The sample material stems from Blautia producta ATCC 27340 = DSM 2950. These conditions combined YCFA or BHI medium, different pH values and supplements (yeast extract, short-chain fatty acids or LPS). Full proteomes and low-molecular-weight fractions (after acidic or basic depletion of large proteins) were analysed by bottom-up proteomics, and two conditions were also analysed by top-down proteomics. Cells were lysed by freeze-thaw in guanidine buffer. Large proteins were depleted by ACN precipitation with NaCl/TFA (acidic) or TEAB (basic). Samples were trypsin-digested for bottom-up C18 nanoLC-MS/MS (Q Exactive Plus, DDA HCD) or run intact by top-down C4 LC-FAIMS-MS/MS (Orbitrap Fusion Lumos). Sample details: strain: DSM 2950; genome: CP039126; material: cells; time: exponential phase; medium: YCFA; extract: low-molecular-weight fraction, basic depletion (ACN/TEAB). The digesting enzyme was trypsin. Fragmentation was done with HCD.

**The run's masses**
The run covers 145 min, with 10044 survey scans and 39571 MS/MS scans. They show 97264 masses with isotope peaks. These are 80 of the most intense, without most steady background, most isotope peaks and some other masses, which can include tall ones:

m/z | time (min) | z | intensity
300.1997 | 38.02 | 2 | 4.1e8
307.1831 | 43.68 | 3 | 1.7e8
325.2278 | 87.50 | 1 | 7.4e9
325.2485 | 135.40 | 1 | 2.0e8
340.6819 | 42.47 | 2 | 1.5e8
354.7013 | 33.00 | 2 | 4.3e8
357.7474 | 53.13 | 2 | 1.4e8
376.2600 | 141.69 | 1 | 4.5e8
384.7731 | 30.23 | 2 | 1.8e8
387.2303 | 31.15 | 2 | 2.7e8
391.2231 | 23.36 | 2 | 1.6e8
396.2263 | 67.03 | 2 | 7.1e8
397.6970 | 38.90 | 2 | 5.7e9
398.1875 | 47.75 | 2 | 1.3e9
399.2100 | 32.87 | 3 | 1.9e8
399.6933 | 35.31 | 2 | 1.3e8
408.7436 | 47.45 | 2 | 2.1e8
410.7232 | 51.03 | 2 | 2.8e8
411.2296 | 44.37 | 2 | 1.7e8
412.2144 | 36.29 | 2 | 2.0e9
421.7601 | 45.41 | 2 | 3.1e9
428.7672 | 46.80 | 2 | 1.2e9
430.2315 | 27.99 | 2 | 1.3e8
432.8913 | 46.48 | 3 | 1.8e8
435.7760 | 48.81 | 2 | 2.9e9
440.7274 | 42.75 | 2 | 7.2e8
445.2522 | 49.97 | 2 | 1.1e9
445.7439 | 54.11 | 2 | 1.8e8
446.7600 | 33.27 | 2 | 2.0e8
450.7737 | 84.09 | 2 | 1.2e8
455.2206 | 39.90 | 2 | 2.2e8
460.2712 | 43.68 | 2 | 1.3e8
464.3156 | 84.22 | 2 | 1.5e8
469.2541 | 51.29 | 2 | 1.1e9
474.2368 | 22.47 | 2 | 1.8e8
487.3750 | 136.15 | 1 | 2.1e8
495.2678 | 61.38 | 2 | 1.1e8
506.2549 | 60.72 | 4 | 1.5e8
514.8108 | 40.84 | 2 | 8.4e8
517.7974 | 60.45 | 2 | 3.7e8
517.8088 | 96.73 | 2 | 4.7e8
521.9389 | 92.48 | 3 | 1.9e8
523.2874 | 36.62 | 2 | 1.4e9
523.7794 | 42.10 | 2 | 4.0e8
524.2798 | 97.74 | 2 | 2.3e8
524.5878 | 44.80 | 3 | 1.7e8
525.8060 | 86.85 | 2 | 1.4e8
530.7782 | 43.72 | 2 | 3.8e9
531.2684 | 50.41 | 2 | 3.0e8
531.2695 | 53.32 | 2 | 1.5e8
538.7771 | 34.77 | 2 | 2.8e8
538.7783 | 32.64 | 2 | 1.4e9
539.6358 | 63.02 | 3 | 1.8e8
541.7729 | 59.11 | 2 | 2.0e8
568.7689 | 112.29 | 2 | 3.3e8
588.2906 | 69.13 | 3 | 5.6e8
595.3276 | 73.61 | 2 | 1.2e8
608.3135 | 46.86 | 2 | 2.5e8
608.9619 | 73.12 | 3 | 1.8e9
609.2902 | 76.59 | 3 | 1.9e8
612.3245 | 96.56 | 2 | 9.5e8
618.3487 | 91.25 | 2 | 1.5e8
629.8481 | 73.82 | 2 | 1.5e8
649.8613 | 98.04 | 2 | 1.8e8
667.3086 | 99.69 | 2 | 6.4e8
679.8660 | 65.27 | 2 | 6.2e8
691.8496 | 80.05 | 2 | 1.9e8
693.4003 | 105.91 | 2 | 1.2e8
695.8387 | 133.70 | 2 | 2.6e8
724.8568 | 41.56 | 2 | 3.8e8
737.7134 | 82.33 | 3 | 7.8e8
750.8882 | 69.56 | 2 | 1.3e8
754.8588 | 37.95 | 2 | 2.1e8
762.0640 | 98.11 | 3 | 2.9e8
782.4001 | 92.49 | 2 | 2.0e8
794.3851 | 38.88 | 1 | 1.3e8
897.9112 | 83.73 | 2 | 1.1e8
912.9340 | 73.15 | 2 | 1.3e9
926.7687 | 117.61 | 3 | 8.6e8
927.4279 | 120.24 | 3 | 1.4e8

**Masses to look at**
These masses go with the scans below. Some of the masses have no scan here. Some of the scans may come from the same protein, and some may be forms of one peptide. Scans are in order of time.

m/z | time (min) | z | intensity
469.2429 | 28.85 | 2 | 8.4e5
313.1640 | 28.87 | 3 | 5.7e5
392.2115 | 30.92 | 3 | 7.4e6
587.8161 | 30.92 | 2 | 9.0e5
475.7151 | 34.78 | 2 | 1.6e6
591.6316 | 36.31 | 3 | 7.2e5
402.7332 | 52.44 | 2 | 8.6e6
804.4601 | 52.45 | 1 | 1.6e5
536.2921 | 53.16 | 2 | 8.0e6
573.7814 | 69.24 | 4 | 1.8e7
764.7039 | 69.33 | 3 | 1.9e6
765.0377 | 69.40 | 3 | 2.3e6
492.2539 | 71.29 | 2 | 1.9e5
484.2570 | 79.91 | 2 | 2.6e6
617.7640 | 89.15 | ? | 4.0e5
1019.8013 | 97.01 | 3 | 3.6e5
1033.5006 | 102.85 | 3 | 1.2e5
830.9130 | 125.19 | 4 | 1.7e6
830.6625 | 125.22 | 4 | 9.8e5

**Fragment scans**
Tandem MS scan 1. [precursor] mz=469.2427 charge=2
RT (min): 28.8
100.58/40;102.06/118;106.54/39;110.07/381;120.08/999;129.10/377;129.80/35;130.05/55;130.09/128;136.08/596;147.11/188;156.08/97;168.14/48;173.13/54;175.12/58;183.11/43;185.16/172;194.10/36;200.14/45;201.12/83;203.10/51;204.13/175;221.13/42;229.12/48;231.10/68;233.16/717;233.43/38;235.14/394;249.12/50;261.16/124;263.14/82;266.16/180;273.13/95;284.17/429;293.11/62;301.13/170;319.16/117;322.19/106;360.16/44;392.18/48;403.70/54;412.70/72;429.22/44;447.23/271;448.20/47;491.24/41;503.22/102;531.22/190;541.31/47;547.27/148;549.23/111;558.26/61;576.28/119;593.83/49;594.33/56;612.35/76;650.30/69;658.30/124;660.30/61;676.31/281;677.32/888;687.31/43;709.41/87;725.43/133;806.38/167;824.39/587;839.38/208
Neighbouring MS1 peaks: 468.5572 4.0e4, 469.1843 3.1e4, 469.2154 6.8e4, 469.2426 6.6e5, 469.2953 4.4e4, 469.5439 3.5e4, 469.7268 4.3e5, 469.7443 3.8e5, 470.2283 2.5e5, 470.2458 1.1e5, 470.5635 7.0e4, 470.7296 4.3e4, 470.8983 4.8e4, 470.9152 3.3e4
Peak identities:
120.08 imm. F
677.32 y(5)
233.16 a(2)
136.08 imm. Y
824.39 y(6)
284.17 y(2)
110.07 imm. H
129.10 y(1)-H2O
447.23 y(3)
531.22 internal TEYH
147.11 y(1)
266.16 y(2)-H2O
301.13 internal YH
806.38 y(6)-H2O
130.09 y(1)-NH3
261.16 b(2)
576.28 y(4)
102.06 imm. E
273.13 internal YH-CO
412.70 y(6)++
231.10 internal TE
293.11 internal EY
558.26 y(4)-H2O
660.30 y(5)-NH3
403.70 y(6)-H2O++
203.10 internal TE-CO
249.12 internal FT
429.22 y(3)-H2O
221.13 internal FT-CO
491.24 b(4)
Peptide: IFTEYHK - 0.99
Likely also present: VYEVEDGK [z=2] - y(2) 204.13, b(2) 263.14, y(3) 319.16, b(3) 392.18, y(5) 547.27, y(6) 676.31, y(7) 839.38

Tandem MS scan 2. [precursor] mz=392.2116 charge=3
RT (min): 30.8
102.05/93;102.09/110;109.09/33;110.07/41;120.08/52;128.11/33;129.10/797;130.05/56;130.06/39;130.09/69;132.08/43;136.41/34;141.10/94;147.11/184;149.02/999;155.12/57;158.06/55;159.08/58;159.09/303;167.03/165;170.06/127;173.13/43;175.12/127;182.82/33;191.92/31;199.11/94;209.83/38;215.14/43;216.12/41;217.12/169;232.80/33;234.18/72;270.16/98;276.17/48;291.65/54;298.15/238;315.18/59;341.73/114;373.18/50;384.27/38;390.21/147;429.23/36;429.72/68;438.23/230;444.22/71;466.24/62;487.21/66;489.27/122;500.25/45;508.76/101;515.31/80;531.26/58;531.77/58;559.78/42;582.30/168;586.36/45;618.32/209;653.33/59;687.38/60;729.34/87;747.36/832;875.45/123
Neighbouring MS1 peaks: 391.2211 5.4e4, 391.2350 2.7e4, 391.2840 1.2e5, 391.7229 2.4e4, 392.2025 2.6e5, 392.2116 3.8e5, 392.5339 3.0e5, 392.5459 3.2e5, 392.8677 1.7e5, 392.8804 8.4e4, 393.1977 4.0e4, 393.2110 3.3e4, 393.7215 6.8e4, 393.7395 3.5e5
Peak identities:
747.36 y(6)
159.09 imm. W
438.23 y(7)++
618.32 y(5)
390.21 y(3)
175.12 y(1)
875.45 y(7)
489.27 y(4)
102.05 imm. E
729.34 y(6)-H2O
444.22 internal WKE
429.72 y(7)-NH3++
531.26 y(8)++
373.18 y(3)-NH3
276.17 y(2)
429.23 y(7)-H2O++
Peptide: IWKEEVNTR - 0.99

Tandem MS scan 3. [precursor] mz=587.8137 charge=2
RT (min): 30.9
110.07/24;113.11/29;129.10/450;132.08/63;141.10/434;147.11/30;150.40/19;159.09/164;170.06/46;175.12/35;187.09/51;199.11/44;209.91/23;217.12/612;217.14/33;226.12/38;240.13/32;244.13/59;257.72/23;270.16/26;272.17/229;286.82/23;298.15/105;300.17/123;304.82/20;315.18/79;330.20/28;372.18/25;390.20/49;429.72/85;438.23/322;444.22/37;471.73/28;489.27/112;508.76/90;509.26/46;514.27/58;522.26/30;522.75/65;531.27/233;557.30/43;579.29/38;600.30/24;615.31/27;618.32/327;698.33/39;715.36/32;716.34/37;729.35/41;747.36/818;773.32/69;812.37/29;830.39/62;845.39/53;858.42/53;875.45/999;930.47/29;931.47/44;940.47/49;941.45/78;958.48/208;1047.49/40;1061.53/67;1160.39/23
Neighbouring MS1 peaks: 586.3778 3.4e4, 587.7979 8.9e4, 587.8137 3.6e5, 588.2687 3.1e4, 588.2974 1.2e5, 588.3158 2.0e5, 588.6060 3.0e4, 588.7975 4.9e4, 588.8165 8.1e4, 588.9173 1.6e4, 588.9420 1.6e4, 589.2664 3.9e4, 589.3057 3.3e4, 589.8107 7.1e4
Same neutral mass as scan 2, in a different charge state and at about the same time. Shared peaks include scan 2's y(1), y(3), y(4), y(5), y(6), y(7), y(7)++ and y(8)++.
Peak identities:
875.45 y(7)
747.36 y(6)
618.32 y(5)
438.23 y(7)++
531.27 y(8)++
272.17 a(2)
159.09 imm. W
300.17 b(2)
489.27 y(4)
429.72 y(7)-NH3++
315.18 internal WK
1061.53 y(8)
522.75 y(8)-NH3++
858.42 y(7)-NH3
390.20 y(3)
557.30 b(4)
729.35 y(6)-H2O
444.22 internal WKE
175.12 y(1)
522.26 y(8)-H2O++
600.30 y(5)-H2O
Peptide: IWKEEVNTR - 0.99

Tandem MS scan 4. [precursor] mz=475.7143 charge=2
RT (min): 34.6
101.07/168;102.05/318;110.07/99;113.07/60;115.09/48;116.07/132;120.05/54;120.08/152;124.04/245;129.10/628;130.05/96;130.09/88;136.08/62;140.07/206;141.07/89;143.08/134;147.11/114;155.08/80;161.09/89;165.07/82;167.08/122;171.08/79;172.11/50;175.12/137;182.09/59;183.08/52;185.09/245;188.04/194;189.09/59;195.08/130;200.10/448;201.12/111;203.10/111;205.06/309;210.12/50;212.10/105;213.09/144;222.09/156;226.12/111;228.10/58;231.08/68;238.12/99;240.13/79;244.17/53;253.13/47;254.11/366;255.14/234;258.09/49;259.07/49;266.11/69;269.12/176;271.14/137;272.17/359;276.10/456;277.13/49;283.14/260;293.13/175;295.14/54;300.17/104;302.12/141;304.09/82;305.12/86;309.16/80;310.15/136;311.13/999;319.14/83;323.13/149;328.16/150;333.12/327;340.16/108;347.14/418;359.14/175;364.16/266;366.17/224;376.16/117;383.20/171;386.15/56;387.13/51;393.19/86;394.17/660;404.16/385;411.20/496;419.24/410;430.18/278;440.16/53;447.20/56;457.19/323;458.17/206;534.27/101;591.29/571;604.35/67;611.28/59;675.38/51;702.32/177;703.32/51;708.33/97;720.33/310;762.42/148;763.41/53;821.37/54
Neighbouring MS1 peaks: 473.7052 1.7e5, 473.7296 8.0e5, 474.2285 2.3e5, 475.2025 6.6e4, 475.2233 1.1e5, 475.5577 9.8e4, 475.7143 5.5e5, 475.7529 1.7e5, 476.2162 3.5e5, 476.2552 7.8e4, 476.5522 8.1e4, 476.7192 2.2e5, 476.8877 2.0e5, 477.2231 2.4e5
Peak identities:
591.29 y(5)
419.24 y(3)
272.17 y(2)
102.05 a(1)
720.33 y(6)
255.14 y(2)-NH3
702.32 y(6)-H2O
120.08 imm. F
213.09 b(2)-H2O
175.12 y(1)
203.10 a(2)
534.27 y(4)
821.37 y(7)
Peptide: ETEGDFPR - 0.99

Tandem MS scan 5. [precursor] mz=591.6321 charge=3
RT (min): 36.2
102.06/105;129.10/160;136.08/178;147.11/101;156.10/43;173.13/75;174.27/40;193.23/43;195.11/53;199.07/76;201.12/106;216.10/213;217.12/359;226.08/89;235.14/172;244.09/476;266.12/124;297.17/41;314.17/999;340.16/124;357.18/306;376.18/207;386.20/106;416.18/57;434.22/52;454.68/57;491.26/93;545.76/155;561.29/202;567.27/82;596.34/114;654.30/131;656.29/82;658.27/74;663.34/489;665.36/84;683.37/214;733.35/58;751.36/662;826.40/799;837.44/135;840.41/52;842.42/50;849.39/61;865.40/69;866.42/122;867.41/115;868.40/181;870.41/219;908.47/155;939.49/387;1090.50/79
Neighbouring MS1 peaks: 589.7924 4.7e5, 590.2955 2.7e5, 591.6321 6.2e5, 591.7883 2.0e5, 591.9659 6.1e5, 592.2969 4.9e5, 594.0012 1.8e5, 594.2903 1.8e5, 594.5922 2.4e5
Peak identities:
751.36 y(7)
683.37 b(7)
376.18 y(7)++
136.08 imm. Y
129.10 y(1)-H2O
545.76 y(11)++
908.47 b(10)
837.44 b(9)
654.30 y(6)
340.16 internal PGAN
596.34 b(6)
386.20 b(4)
102.06 imm. E
147.11 y(1)
665.36 b(7)-H2O
567.27 y(5)
1090.50 y(11)
865.40 y(8)
733.35 y(7)-H2O
Peptide: KAGEPLSPGANPSYGAEK - 0.99

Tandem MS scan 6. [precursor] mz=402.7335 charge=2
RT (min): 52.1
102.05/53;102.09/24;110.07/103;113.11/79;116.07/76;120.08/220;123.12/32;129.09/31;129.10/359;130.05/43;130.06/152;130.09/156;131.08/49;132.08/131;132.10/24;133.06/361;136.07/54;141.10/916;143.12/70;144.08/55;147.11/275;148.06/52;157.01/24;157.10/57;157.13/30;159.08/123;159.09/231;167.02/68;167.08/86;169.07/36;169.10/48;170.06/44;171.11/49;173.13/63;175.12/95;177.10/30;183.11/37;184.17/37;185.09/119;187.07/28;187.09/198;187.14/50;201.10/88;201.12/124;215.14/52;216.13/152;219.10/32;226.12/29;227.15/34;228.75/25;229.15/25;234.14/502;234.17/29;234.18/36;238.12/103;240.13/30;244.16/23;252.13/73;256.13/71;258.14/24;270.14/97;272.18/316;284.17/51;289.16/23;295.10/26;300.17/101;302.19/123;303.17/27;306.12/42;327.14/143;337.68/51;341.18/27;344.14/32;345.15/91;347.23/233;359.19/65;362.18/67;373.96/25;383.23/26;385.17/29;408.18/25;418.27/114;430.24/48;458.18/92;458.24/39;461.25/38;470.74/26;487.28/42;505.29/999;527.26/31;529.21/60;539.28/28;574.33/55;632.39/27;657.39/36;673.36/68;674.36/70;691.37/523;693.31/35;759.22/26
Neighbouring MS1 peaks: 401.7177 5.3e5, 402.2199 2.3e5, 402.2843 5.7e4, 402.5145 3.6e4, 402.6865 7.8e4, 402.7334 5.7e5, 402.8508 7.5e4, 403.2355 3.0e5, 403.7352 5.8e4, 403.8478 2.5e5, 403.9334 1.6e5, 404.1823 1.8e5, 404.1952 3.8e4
Peak identities:
505.29 y(5)
691.37 y(6)
234.14 y(2)
129.10 y(1)-H2O
272.18 a(2)
147.11 y(1)
347.23 y(3)
159.09 imm. W
130.09 y(1)-NH3
216.13 y(2)-H2O
327.14 internal WSA-H2O
201.12 y(4)-NH3++
418.27 y(4)
300.17 b(2)
345.15 internal WSA
673.36 y(6)-H2O
359.19 internal SALS
337.68 y(6)-NH3++
430.24 a(4)
487.28 y(5)-H2O
458.24 b(4)
Peptide: LWSALSK - 0.99

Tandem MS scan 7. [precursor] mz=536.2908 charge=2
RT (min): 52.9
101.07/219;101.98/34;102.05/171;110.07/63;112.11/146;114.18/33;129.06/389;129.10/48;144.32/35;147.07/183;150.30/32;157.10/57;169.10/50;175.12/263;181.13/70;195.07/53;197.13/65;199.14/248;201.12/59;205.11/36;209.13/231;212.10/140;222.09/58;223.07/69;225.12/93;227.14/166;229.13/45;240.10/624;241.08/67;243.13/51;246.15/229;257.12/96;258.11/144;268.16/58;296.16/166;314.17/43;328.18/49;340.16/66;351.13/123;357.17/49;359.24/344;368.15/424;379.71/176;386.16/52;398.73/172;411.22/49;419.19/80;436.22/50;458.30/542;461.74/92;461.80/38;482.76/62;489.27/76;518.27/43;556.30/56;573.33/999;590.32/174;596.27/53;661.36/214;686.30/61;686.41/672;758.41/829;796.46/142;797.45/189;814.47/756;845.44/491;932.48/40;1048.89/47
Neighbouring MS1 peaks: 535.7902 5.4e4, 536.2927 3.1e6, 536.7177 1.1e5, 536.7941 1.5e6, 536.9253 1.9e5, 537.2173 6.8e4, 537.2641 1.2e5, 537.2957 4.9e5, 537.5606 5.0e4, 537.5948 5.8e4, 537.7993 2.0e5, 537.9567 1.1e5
Peak identities:
573.33 y(5)
814.47 y(7)
686.41 y(6)
240.10 b(2)-H2O
458.30 y(4)
368.15 b(3)-H2O
359.24 y(3)
175.12 y(1)
246.15 y(2)
101.07 imm. Q
797.45 y(7)-NH3
398.73 y(7)-H2O++
102.05 a(1)
258.11 b(2)
796.46 y(7)-H2O
257.12 internal QQ
241.08 b(2)-NH3
556.30 y(5)-NH3
596.27 b(5)-H2O
386.16 b(3)
357.17 internal QLD
328.18 internal LDV
229.13 y(2)-NH3
Peptide: EQQLDVIAR - 0.99

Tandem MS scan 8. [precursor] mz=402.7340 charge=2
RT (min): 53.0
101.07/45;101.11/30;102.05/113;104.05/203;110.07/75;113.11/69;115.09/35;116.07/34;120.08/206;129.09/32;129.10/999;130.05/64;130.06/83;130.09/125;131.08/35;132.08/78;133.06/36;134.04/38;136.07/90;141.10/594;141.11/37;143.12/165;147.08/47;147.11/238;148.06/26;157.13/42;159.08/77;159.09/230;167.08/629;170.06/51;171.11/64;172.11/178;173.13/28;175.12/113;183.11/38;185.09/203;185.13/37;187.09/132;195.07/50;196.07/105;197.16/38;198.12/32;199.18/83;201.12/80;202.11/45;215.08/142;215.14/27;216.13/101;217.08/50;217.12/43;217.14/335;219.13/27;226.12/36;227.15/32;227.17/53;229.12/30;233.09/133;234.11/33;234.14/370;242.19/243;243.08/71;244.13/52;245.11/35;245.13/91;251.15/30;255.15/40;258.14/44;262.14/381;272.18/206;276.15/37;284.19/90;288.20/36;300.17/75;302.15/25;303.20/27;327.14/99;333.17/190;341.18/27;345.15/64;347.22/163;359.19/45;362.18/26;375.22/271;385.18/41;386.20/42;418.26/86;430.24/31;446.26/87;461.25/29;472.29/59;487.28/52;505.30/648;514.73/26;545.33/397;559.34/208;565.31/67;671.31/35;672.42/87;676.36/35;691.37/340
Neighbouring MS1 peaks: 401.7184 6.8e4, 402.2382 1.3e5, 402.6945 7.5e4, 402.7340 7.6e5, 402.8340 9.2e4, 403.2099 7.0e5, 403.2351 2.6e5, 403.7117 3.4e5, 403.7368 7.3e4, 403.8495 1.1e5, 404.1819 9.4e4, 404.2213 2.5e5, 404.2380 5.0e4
The same precursor as scan 6. The peaks in common include that scan's b(2), y(1), y(2), y(3), y(4), y(5) and y(6).
Peak identities:
129.10 y(1)-H2O
505.30 y(5)
234.14 y(2)
691.37 y(6)
147.11 y(1)
159.09 imm. W
272.18 a(2)
347.22 y(3)
130.09 y(1)-NH3
216.13 y(2)-H2O
327.14 internal WSA-H2O
418.26 y(4)
201.12 y(4)-NH3++
300.17 b(2)
345.15 internal WSA
487.28 y(5)-H2O
359.19 internal SALS
217.12 y(2)-NH3
101.11 imm. K
Peptide: LWSALSK - 0.99

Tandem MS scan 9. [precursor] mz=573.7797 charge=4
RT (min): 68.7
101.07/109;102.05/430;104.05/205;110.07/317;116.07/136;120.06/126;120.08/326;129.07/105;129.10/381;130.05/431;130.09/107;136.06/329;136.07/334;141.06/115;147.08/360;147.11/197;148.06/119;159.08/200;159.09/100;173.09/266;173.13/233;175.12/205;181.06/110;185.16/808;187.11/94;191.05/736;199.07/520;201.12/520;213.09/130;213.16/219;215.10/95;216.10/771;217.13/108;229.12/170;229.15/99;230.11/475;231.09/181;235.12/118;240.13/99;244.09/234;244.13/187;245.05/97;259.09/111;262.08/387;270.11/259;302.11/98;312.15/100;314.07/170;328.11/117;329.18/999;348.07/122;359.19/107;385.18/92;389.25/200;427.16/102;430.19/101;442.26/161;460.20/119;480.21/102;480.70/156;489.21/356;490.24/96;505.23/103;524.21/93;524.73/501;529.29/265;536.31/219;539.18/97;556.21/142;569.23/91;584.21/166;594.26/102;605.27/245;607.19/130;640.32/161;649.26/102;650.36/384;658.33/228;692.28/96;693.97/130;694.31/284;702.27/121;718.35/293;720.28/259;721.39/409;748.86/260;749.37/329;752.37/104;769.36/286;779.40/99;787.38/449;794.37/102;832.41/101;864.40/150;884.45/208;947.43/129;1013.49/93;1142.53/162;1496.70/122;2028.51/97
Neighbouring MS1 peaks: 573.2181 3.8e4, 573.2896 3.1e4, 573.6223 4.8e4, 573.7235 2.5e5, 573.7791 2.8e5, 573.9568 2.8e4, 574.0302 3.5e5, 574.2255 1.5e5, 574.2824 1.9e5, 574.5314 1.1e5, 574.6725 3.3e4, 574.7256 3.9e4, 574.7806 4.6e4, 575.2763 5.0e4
Peak identities:
185.16 a(2)
102.05 imm. E
721.39 y(6)
650.36 y(5)
136.07 imm. Y
749.37 y(12)++ iso1
120.08 imm. F
110.07 imm. H
694.31 y(17)+++ iso1
748.86 y(12)++
536.31 y(4)
213.16 b(2)
884.45 y(7)
104.05 imm. M
175.12 y(1)
389.25 y(3)
1142.53 y(9)
693.97 y(17)+++
947.43 y(15)++
1013.49 y(8)
Peptide: LVDAMEHPEKEEYANFTIR - 0.99

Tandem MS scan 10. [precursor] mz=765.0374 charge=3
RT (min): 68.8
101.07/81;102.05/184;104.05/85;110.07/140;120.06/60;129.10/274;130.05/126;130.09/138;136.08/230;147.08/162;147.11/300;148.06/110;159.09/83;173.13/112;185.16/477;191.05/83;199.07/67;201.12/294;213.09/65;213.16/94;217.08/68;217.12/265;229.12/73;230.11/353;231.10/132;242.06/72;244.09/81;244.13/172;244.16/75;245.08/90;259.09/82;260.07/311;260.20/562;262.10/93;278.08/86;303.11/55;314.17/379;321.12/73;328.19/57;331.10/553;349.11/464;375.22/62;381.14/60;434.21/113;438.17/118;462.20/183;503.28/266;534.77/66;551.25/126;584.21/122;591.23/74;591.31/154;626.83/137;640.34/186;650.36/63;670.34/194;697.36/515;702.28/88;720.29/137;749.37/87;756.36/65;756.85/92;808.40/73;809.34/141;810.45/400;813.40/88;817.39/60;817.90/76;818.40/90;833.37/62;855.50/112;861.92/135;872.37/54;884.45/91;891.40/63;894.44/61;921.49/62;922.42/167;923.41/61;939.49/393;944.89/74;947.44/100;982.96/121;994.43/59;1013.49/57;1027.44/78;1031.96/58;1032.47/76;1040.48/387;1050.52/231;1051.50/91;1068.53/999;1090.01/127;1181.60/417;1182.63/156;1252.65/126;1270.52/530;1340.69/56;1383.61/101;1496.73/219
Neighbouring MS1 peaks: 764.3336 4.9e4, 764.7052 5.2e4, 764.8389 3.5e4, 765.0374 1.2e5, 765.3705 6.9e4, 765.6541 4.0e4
Peak identities:
185.16 a(2)
1040.48 y(17)++
136.08 imm. Y
1496.73 y(12)
102.05 imm. E
110.07 imm. H
1090.01 y(18)++
1252.65 y(10)-H2O
982.96 y(16)++
947.44 y(15)++
213.16 b(2)
884.45 y(7)
104.05 imm. M
808.40 y(13)-H2O++
650.36 y(5)
817.39 y(13)++
994.43 b(17)-NH3++
1031.96 y(17)-NH3++
328.19 b(3)
1013.49 y(8)
Peptide: LVDAMEHPEKEEYANFTIR at M+1 - 0.80

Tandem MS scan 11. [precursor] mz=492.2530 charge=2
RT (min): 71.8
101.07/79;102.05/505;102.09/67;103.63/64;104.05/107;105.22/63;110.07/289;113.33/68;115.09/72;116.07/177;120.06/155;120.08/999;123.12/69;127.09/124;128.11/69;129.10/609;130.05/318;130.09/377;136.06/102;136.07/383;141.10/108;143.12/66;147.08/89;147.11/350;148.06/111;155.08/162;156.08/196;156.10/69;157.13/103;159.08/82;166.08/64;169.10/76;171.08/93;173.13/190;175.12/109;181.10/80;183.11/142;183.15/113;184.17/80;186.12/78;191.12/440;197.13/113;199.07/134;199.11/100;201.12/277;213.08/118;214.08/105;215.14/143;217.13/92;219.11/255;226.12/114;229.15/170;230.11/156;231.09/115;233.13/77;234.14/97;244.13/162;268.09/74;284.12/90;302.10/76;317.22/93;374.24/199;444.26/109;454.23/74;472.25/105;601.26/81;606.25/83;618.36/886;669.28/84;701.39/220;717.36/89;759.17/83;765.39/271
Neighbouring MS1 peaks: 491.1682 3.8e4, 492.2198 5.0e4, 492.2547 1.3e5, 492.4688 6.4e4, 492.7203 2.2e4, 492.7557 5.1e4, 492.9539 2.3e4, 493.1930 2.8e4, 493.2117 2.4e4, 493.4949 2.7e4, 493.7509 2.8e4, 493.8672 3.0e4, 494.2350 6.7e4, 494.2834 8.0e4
Peak identities:
120.08 imm. F
618.36 y(6)
129.10 y(1)-H2O
191.12 a(2)
130.09 y(1)-NH3
147.11 y(1)
765.39 y(7)
219.11 b(2)
701.39 y(7)-CH4SO
374.24 y(4)
104.05 imm. M
472.25 internal PFGGI
317.22 y(3)
Peptide: AFM(+15.99)PFGGIK - 0.95

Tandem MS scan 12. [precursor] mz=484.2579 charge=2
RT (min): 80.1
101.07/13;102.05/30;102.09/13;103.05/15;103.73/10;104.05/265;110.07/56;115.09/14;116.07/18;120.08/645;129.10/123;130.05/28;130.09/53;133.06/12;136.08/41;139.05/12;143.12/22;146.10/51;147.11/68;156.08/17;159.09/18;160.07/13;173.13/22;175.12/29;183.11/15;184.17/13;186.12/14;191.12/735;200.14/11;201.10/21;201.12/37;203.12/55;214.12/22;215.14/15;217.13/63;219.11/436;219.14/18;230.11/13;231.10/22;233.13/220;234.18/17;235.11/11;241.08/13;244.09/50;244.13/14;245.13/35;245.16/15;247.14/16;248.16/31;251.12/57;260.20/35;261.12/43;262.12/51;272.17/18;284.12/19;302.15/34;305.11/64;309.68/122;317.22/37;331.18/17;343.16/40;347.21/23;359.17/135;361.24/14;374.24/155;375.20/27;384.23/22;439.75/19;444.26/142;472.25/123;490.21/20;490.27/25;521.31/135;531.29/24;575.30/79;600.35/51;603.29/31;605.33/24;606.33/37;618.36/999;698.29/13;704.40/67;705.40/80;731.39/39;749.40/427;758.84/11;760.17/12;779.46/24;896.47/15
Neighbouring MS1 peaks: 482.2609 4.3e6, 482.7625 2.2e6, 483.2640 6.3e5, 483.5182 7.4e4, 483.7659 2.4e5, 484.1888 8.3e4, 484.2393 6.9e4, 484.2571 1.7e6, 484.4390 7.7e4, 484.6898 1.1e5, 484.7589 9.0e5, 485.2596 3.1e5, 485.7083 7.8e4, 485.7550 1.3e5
Against scan 11, the neutral mass is about 15.99 Da lighter. Shared peaks include scan 11's b(2), y(1), y(3), y(4) and y(6). Moved by the same mass: that scan's y(7) to 749.40.
Peak identities:
618.36 y(6)
191.12 a(2)
120.08 imm. F
219.11 b(2)
749.40 y(7)
104.05 imm. M
374.24 y(4)
521.31 y(5)
359.17 internal PFGG
129.10 y(1)-H2O
472.25 internal PFGGI
309.68 y(6)++
147.11 y(1)
217.13 internal PF-CO
130.09 y(1)-NH3
317.22 y(3)
245.13 internal PF
260.20 y(2)
302.15 internal PFG
375.20 y(7)++
201.10 b(2)-H2O
896.47 y(8)
Peptide: AFMPFGGIK - 0.99

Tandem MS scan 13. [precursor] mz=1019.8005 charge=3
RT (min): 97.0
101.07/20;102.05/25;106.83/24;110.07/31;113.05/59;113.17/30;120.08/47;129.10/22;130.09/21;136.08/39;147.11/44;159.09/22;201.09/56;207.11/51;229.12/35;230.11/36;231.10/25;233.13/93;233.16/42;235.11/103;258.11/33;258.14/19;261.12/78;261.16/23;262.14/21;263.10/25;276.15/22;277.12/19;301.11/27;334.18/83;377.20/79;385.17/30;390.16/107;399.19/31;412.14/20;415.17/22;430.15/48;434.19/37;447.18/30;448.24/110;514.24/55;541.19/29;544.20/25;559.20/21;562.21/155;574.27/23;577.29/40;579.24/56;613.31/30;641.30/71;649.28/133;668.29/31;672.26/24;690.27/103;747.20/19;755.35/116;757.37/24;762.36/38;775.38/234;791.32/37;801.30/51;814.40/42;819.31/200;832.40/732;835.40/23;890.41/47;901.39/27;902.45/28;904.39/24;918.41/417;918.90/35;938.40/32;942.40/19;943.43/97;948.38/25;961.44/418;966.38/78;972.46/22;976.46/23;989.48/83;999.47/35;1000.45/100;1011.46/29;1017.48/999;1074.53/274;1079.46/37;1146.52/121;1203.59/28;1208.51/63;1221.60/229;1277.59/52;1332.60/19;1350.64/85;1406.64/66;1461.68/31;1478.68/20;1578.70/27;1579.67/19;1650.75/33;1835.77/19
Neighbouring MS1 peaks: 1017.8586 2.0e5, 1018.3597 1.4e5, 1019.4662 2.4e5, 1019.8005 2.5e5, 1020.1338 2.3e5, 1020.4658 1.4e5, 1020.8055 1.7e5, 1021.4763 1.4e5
Peak identities:
1017.48 b(8)
832.40 y(8)
961.44 y(9)
918.41 b(7)
1074.53 y(10)
775.38 y(7)
1221.60 y(11)
562.21 internal PYEGD
755.35 b(6)
448.24 y(4)
390.16 internal PYE
235.11 a(2)
690.27 internal PYEGDQ
1000.45 b(8)-NH3
943.43 y(9)-H2O
233.13 internal PY-CO
1350.64 y(12)
989.48 a(8)
377.20 y(3)
261.12 internal PY
641.30 b(5)
1406.64 b(11)
201.09 internal EA
514.24 internal HNYV
1277.59 b(10)
430.15 internal EGDQ
890.41 a(7)
120.08 imm. F
147.11 y(1)
814.40 y(8)-H2O
233.16 internal FI-CO
136.08 imm. Y
230.11 internal QE-CO
999.47 b(8)-H2O
1650.75 y(15)
258.11 internal QE
1461.68 y(13)-NH3
110.07 imm. H
399.19 internal PTEA
447.18 internal PYEG
613.31 a(5)
385.17 internal EGPT
1203.59 y(11)-H2O
901.39 b(7)-NH3
1578.70 b(13)
301.11 internal GDQ
263.10 b(2)
231.10 internal TE
757.37 y(7)-H2O
261.16 internal FI
415.17 internal HNY
129.10 y(1)-H2O
276.15 y(2)
130.09 y(1)-NH3
101.07 imm. Q
258.14 y(2)-H2O
277.12 internal EF
Peptide: DFIQHNYVPYEGDQEFLEGPTEATEK at M+1 - 0.99

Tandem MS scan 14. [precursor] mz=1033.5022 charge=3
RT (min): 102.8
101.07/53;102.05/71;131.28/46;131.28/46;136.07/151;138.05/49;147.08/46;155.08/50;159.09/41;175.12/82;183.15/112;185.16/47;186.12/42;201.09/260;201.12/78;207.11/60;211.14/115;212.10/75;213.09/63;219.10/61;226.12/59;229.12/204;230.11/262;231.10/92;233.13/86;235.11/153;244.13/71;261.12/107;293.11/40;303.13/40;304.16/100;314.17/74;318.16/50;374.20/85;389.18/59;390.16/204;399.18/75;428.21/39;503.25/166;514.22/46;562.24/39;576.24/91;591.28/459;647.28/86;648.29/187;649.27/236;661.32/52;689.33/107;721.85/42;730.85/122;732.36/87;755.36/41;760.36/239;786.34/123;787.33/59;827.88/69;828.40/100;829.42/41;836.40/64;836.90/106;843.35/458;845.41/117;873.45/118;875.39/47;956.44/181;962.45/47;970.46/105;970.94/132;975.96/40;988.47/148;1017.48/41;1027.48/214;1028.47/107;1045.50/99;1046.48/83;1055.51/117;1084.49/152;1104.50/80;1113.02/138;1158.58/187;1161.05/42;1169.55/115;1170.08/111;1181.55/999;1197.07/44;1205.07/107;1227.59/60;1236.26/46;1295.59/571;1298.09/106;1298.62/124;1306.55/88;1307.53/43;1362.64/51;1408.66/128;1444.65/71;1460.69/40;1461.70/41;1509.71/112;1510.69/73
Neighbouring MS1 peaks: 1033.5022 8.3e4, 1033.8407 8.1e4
Peak identities:
1181.55 y(11)
1295.59 y(12)
591.28 y(11)++
843.35 y(7)
230.11 internal TQ
760.36 b(6)
649.27 y(5)
1027.48 y(9)
229.12 internal LD
390.16 internal PYE
648.29 y(12)++
1158.58 b(10)
956.44 y(8)
503.25 b(4)
1084.49 y(10)
136.07 imm. Y
988.47 b(8)
1113.02 y(21)++
1408.66 y(13)
786.34 y(6)
873.45 b(7)
1055.51 y(20)++
211.14 b(2)
1169.55 y(22)++
1509.71 y(14)
183.15 a(2)
1205.07 y(23)++
261.12 internal PY
689.33 b(5)
970.46 y(18)++
304.16 y(2)
1045.50 b(9)
576.24 internal PYEW
732.36 a(6)
233.13 internal PY-CO
647.28 internal PYEWA
374.20 b(3)
175.12 y(1)
1104.50 y(21)-NH3++
201.12 internal IS
212.10 internal NP
102.05 imm. E
1227.59 b(11)-H2O
226.12 internal PGA
101.07 imm. Q
661.32 a(5)
1362.64 y(25)++
155.08 internal PG
1161.05 y(22)-NH3++
755.36 y(14)++
159.09 imm. W
1461.70 b(13) iso1
1460.69 b(13)
303.13 internal SNT
293.11 internal YE
562.24 y(4)
Peptide: LPYEWALDGISNTQTINPGAIGHSEEER at M+1 - 0.98

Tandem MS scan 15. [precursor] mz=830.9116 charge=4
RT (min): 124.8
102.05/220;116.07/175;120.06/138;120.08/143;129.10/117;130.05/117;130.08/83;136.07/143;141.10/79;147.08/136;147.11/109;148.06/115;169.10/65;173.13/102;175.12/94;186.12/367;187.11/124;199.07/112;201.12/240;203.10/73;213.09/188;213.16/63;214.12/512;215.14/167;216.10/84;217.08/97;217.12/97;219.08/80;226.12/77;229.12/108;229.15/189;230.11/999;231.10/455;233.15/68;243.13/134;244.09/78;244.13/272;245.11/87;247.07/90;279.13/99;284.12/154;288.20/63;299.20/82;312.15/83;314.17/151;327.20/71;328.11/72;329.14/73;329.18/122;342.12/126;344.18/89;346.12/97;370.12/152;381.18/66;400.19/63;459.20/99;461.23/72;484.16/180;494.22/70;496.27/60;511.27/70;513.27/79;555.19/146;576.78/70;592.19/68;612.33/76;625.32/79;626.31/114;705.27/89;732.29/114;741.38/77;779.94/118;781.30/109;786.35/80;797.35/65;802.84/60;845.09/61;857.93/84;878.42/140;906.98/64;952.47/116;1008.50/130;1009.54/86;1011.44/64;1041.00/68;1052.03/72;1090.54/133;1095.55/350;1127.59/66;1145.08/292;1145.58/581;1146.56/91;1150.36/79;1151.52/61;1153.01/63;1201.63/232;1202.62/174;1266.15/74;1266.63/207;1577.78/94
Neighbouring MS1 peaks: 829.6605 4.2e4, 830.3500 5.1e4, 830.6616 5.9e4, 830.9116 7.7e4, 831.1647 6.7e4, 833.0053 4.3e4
Peak identities:
1145.58 y(21)++ iso1
214.12 b(3)
186.12 a(3)
1095.55 y(20)++
1145.08 y(21)++
1201.63 y(22)++
102.05 imm. E
136.07 imm. Y
1008.50 y(18)++
129.10 y(1)-H2O
147.11 y(1)
346.12 internal DTE
1577.78 y(14)
344.18 internal TEI
857.93 y(15)++
130.08 y(1)-NH3
299.20 a(4)
1266.15 y(23)++
328.11 internal DTE-H2O
1052.03 y(19)++
327.20 b(4)
Peptide: GGVLDMDTEIVSSLTSHGPGYISEELKDLEK at M+1 - 0.90

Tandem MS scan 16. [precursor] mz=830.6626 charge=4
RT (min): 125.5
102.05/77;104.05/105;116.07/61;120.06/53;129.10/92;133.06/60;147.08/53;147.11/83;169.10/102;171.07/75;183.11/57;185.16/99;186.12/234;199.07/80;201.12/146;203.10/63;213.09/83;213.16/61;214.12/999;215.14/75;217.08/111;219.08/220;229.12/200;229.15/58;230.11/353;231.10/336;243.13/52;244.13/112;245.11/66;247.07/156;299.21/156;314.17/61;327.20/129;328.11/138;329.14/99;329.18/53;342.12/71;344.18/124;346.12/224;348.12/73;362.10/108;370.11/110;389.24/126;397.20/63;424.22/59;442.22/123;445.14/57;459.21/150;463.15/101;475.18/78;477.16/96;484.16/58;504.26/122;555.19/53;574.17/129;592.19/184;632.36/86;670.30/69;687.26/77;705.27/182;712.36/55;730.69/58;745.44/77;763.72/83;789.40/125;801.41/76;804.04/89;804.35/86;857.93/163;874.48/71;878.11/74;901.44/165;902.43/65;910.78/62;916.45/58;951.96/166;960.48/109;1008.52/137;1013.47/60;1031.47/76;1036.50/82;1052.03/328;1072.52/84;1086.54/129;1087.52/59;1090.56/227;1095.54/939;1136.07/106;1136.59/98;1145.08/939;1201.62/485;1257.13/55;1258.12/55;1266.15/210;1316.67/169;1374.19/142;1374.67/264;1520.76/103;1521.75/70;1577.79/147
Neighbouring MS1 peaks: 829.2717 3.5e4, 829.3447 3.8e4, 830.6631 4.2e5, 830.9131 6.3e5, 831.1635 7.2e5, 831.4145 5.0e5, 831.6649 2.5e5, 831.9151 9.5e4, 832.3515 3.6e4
Peak identities:
214.12 b(3)
1095.54 y(20)++
1145.08 y(21)++
1201.62 y(22)++
231.10 internal TE
1052.03 y(19)++
186.12 a(3)
1090.56 y(9)
346.12 internal DTE
219.08 internal DM-CO
1266.15 y(23)++
229.12 internal LD
1316.67 y(24)++
951.96 y(17)++
901.44 y(16)++
857.93 y(15)++
299.21 a(4)
247.07 internal DM
459.21 internal DTEI
1577.79 y(14)
201.12 internal SL
1374.19 y(25)++
328.11 internal DTE-H2O
1008.52 y(18)++
327.20 b(4)
1086.54 y(20)-H2O++
389.24 y(3)
789.40 y(14)++
344.18 internal TEI
442.22 b(5)
504.26 y(4)
244.13 internal KD
217.08 internal DT
362.10 internal DMD
1136.07 y(21)-H2O++
104.05 imm. M
1520.76 y(13)
463.15 internal DMDT
185.16 internal VL-CO
129.10 y(1)-H2O
632.36 y(5)
213.09 internal TE-H2O
763.72 y(21)+++
147.11 y(1)
199.07 internal DT-H2O
475.18 internal LDMD
102.05 imm. E
745.44 y(6)
1031.47 b(10)
801.41 y(22)+++
215.14 internal LT
878.11 y(24)+++
348.12 internal MDT
874.48 y(7)
203.10 internal TE-CO
213.16 internal VL
1013.47 b(10)-H2O
424.22 b(5)-H2O
916.45 y(25)+++
730.69 y(20)+++
183.11 internal SL-H2O
712.36 y(12)++
1257.13 y(23)-H2O++
243.13 internal EI
Peptide: GGVLDMDTEIVSSLTSHGPGYISEELKDLEK - 0.99

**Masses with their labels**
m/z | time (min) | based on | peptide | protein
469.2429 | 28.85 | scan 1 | IFTEYHK | pflB
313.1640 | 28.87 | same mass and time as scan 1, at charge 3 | IFTEYHK | pflB
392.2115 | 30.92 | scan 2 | IWKEEVNTR | pflB
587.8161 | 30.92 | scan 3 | IWKEEVNTR | pflB
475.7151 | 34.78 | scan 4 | ETEGDFPR | pflB
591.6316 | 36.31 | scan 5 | KAGEPLSPGANPSYGAEK | pflB
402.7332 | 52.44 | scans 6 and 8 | LWSALSK | pflB
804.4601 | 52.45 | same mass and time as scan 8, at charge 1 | LWSALSK | pflB
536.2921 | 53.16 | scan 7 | EQQLDVIAR | pflB
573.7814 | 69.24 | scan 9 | LVDAMEHPEKEEYANFTIR | pflB
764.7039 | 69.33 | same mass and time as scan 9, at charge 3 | LVDAMEHPEKEEYANFTIR | pflB
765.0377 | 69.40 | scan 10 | LVDAMEHPEKEEYANFTIR at M+1 (uncertain) | pflB, if the peptide is right
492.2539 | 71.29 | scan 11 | AFM(+15.99)PFGGIK | pflB
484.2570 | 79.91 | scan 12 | AFMPFGGIK | pflB
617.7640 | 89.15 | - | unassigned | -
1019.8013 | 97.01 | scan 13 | DFIQHNYVPYEGDQEFLEGPTEATEK at M+1 | pflB
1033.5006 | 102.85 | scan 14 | LPYEWALDGISNTQTINPGAIGHSEEER at M+1 | pflB
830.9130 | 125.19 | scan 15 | GGVLDMDTEIVSSLTSHGPGYISEELKDLEK at M+1 | pflB
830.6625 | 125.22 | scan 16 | GGVLDMDTEIVSSLTSHGPGYISEELKDLEK | pflB

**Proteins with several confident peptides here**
- Scans 1, 2, 3, 4, 5, 6, 7, 8, 9, 11, 12, 13, 14, 15 and 16: 11 peptides of Formate acetyltransferase (pflB, A0ABX6J4K2). These scans cover residues 14-55, 64-94, 107-115, 135-141, 552-559, 618-635, 648-675, 704-722 and 736-744 of its 750 residues. Scan 10 may belong here too.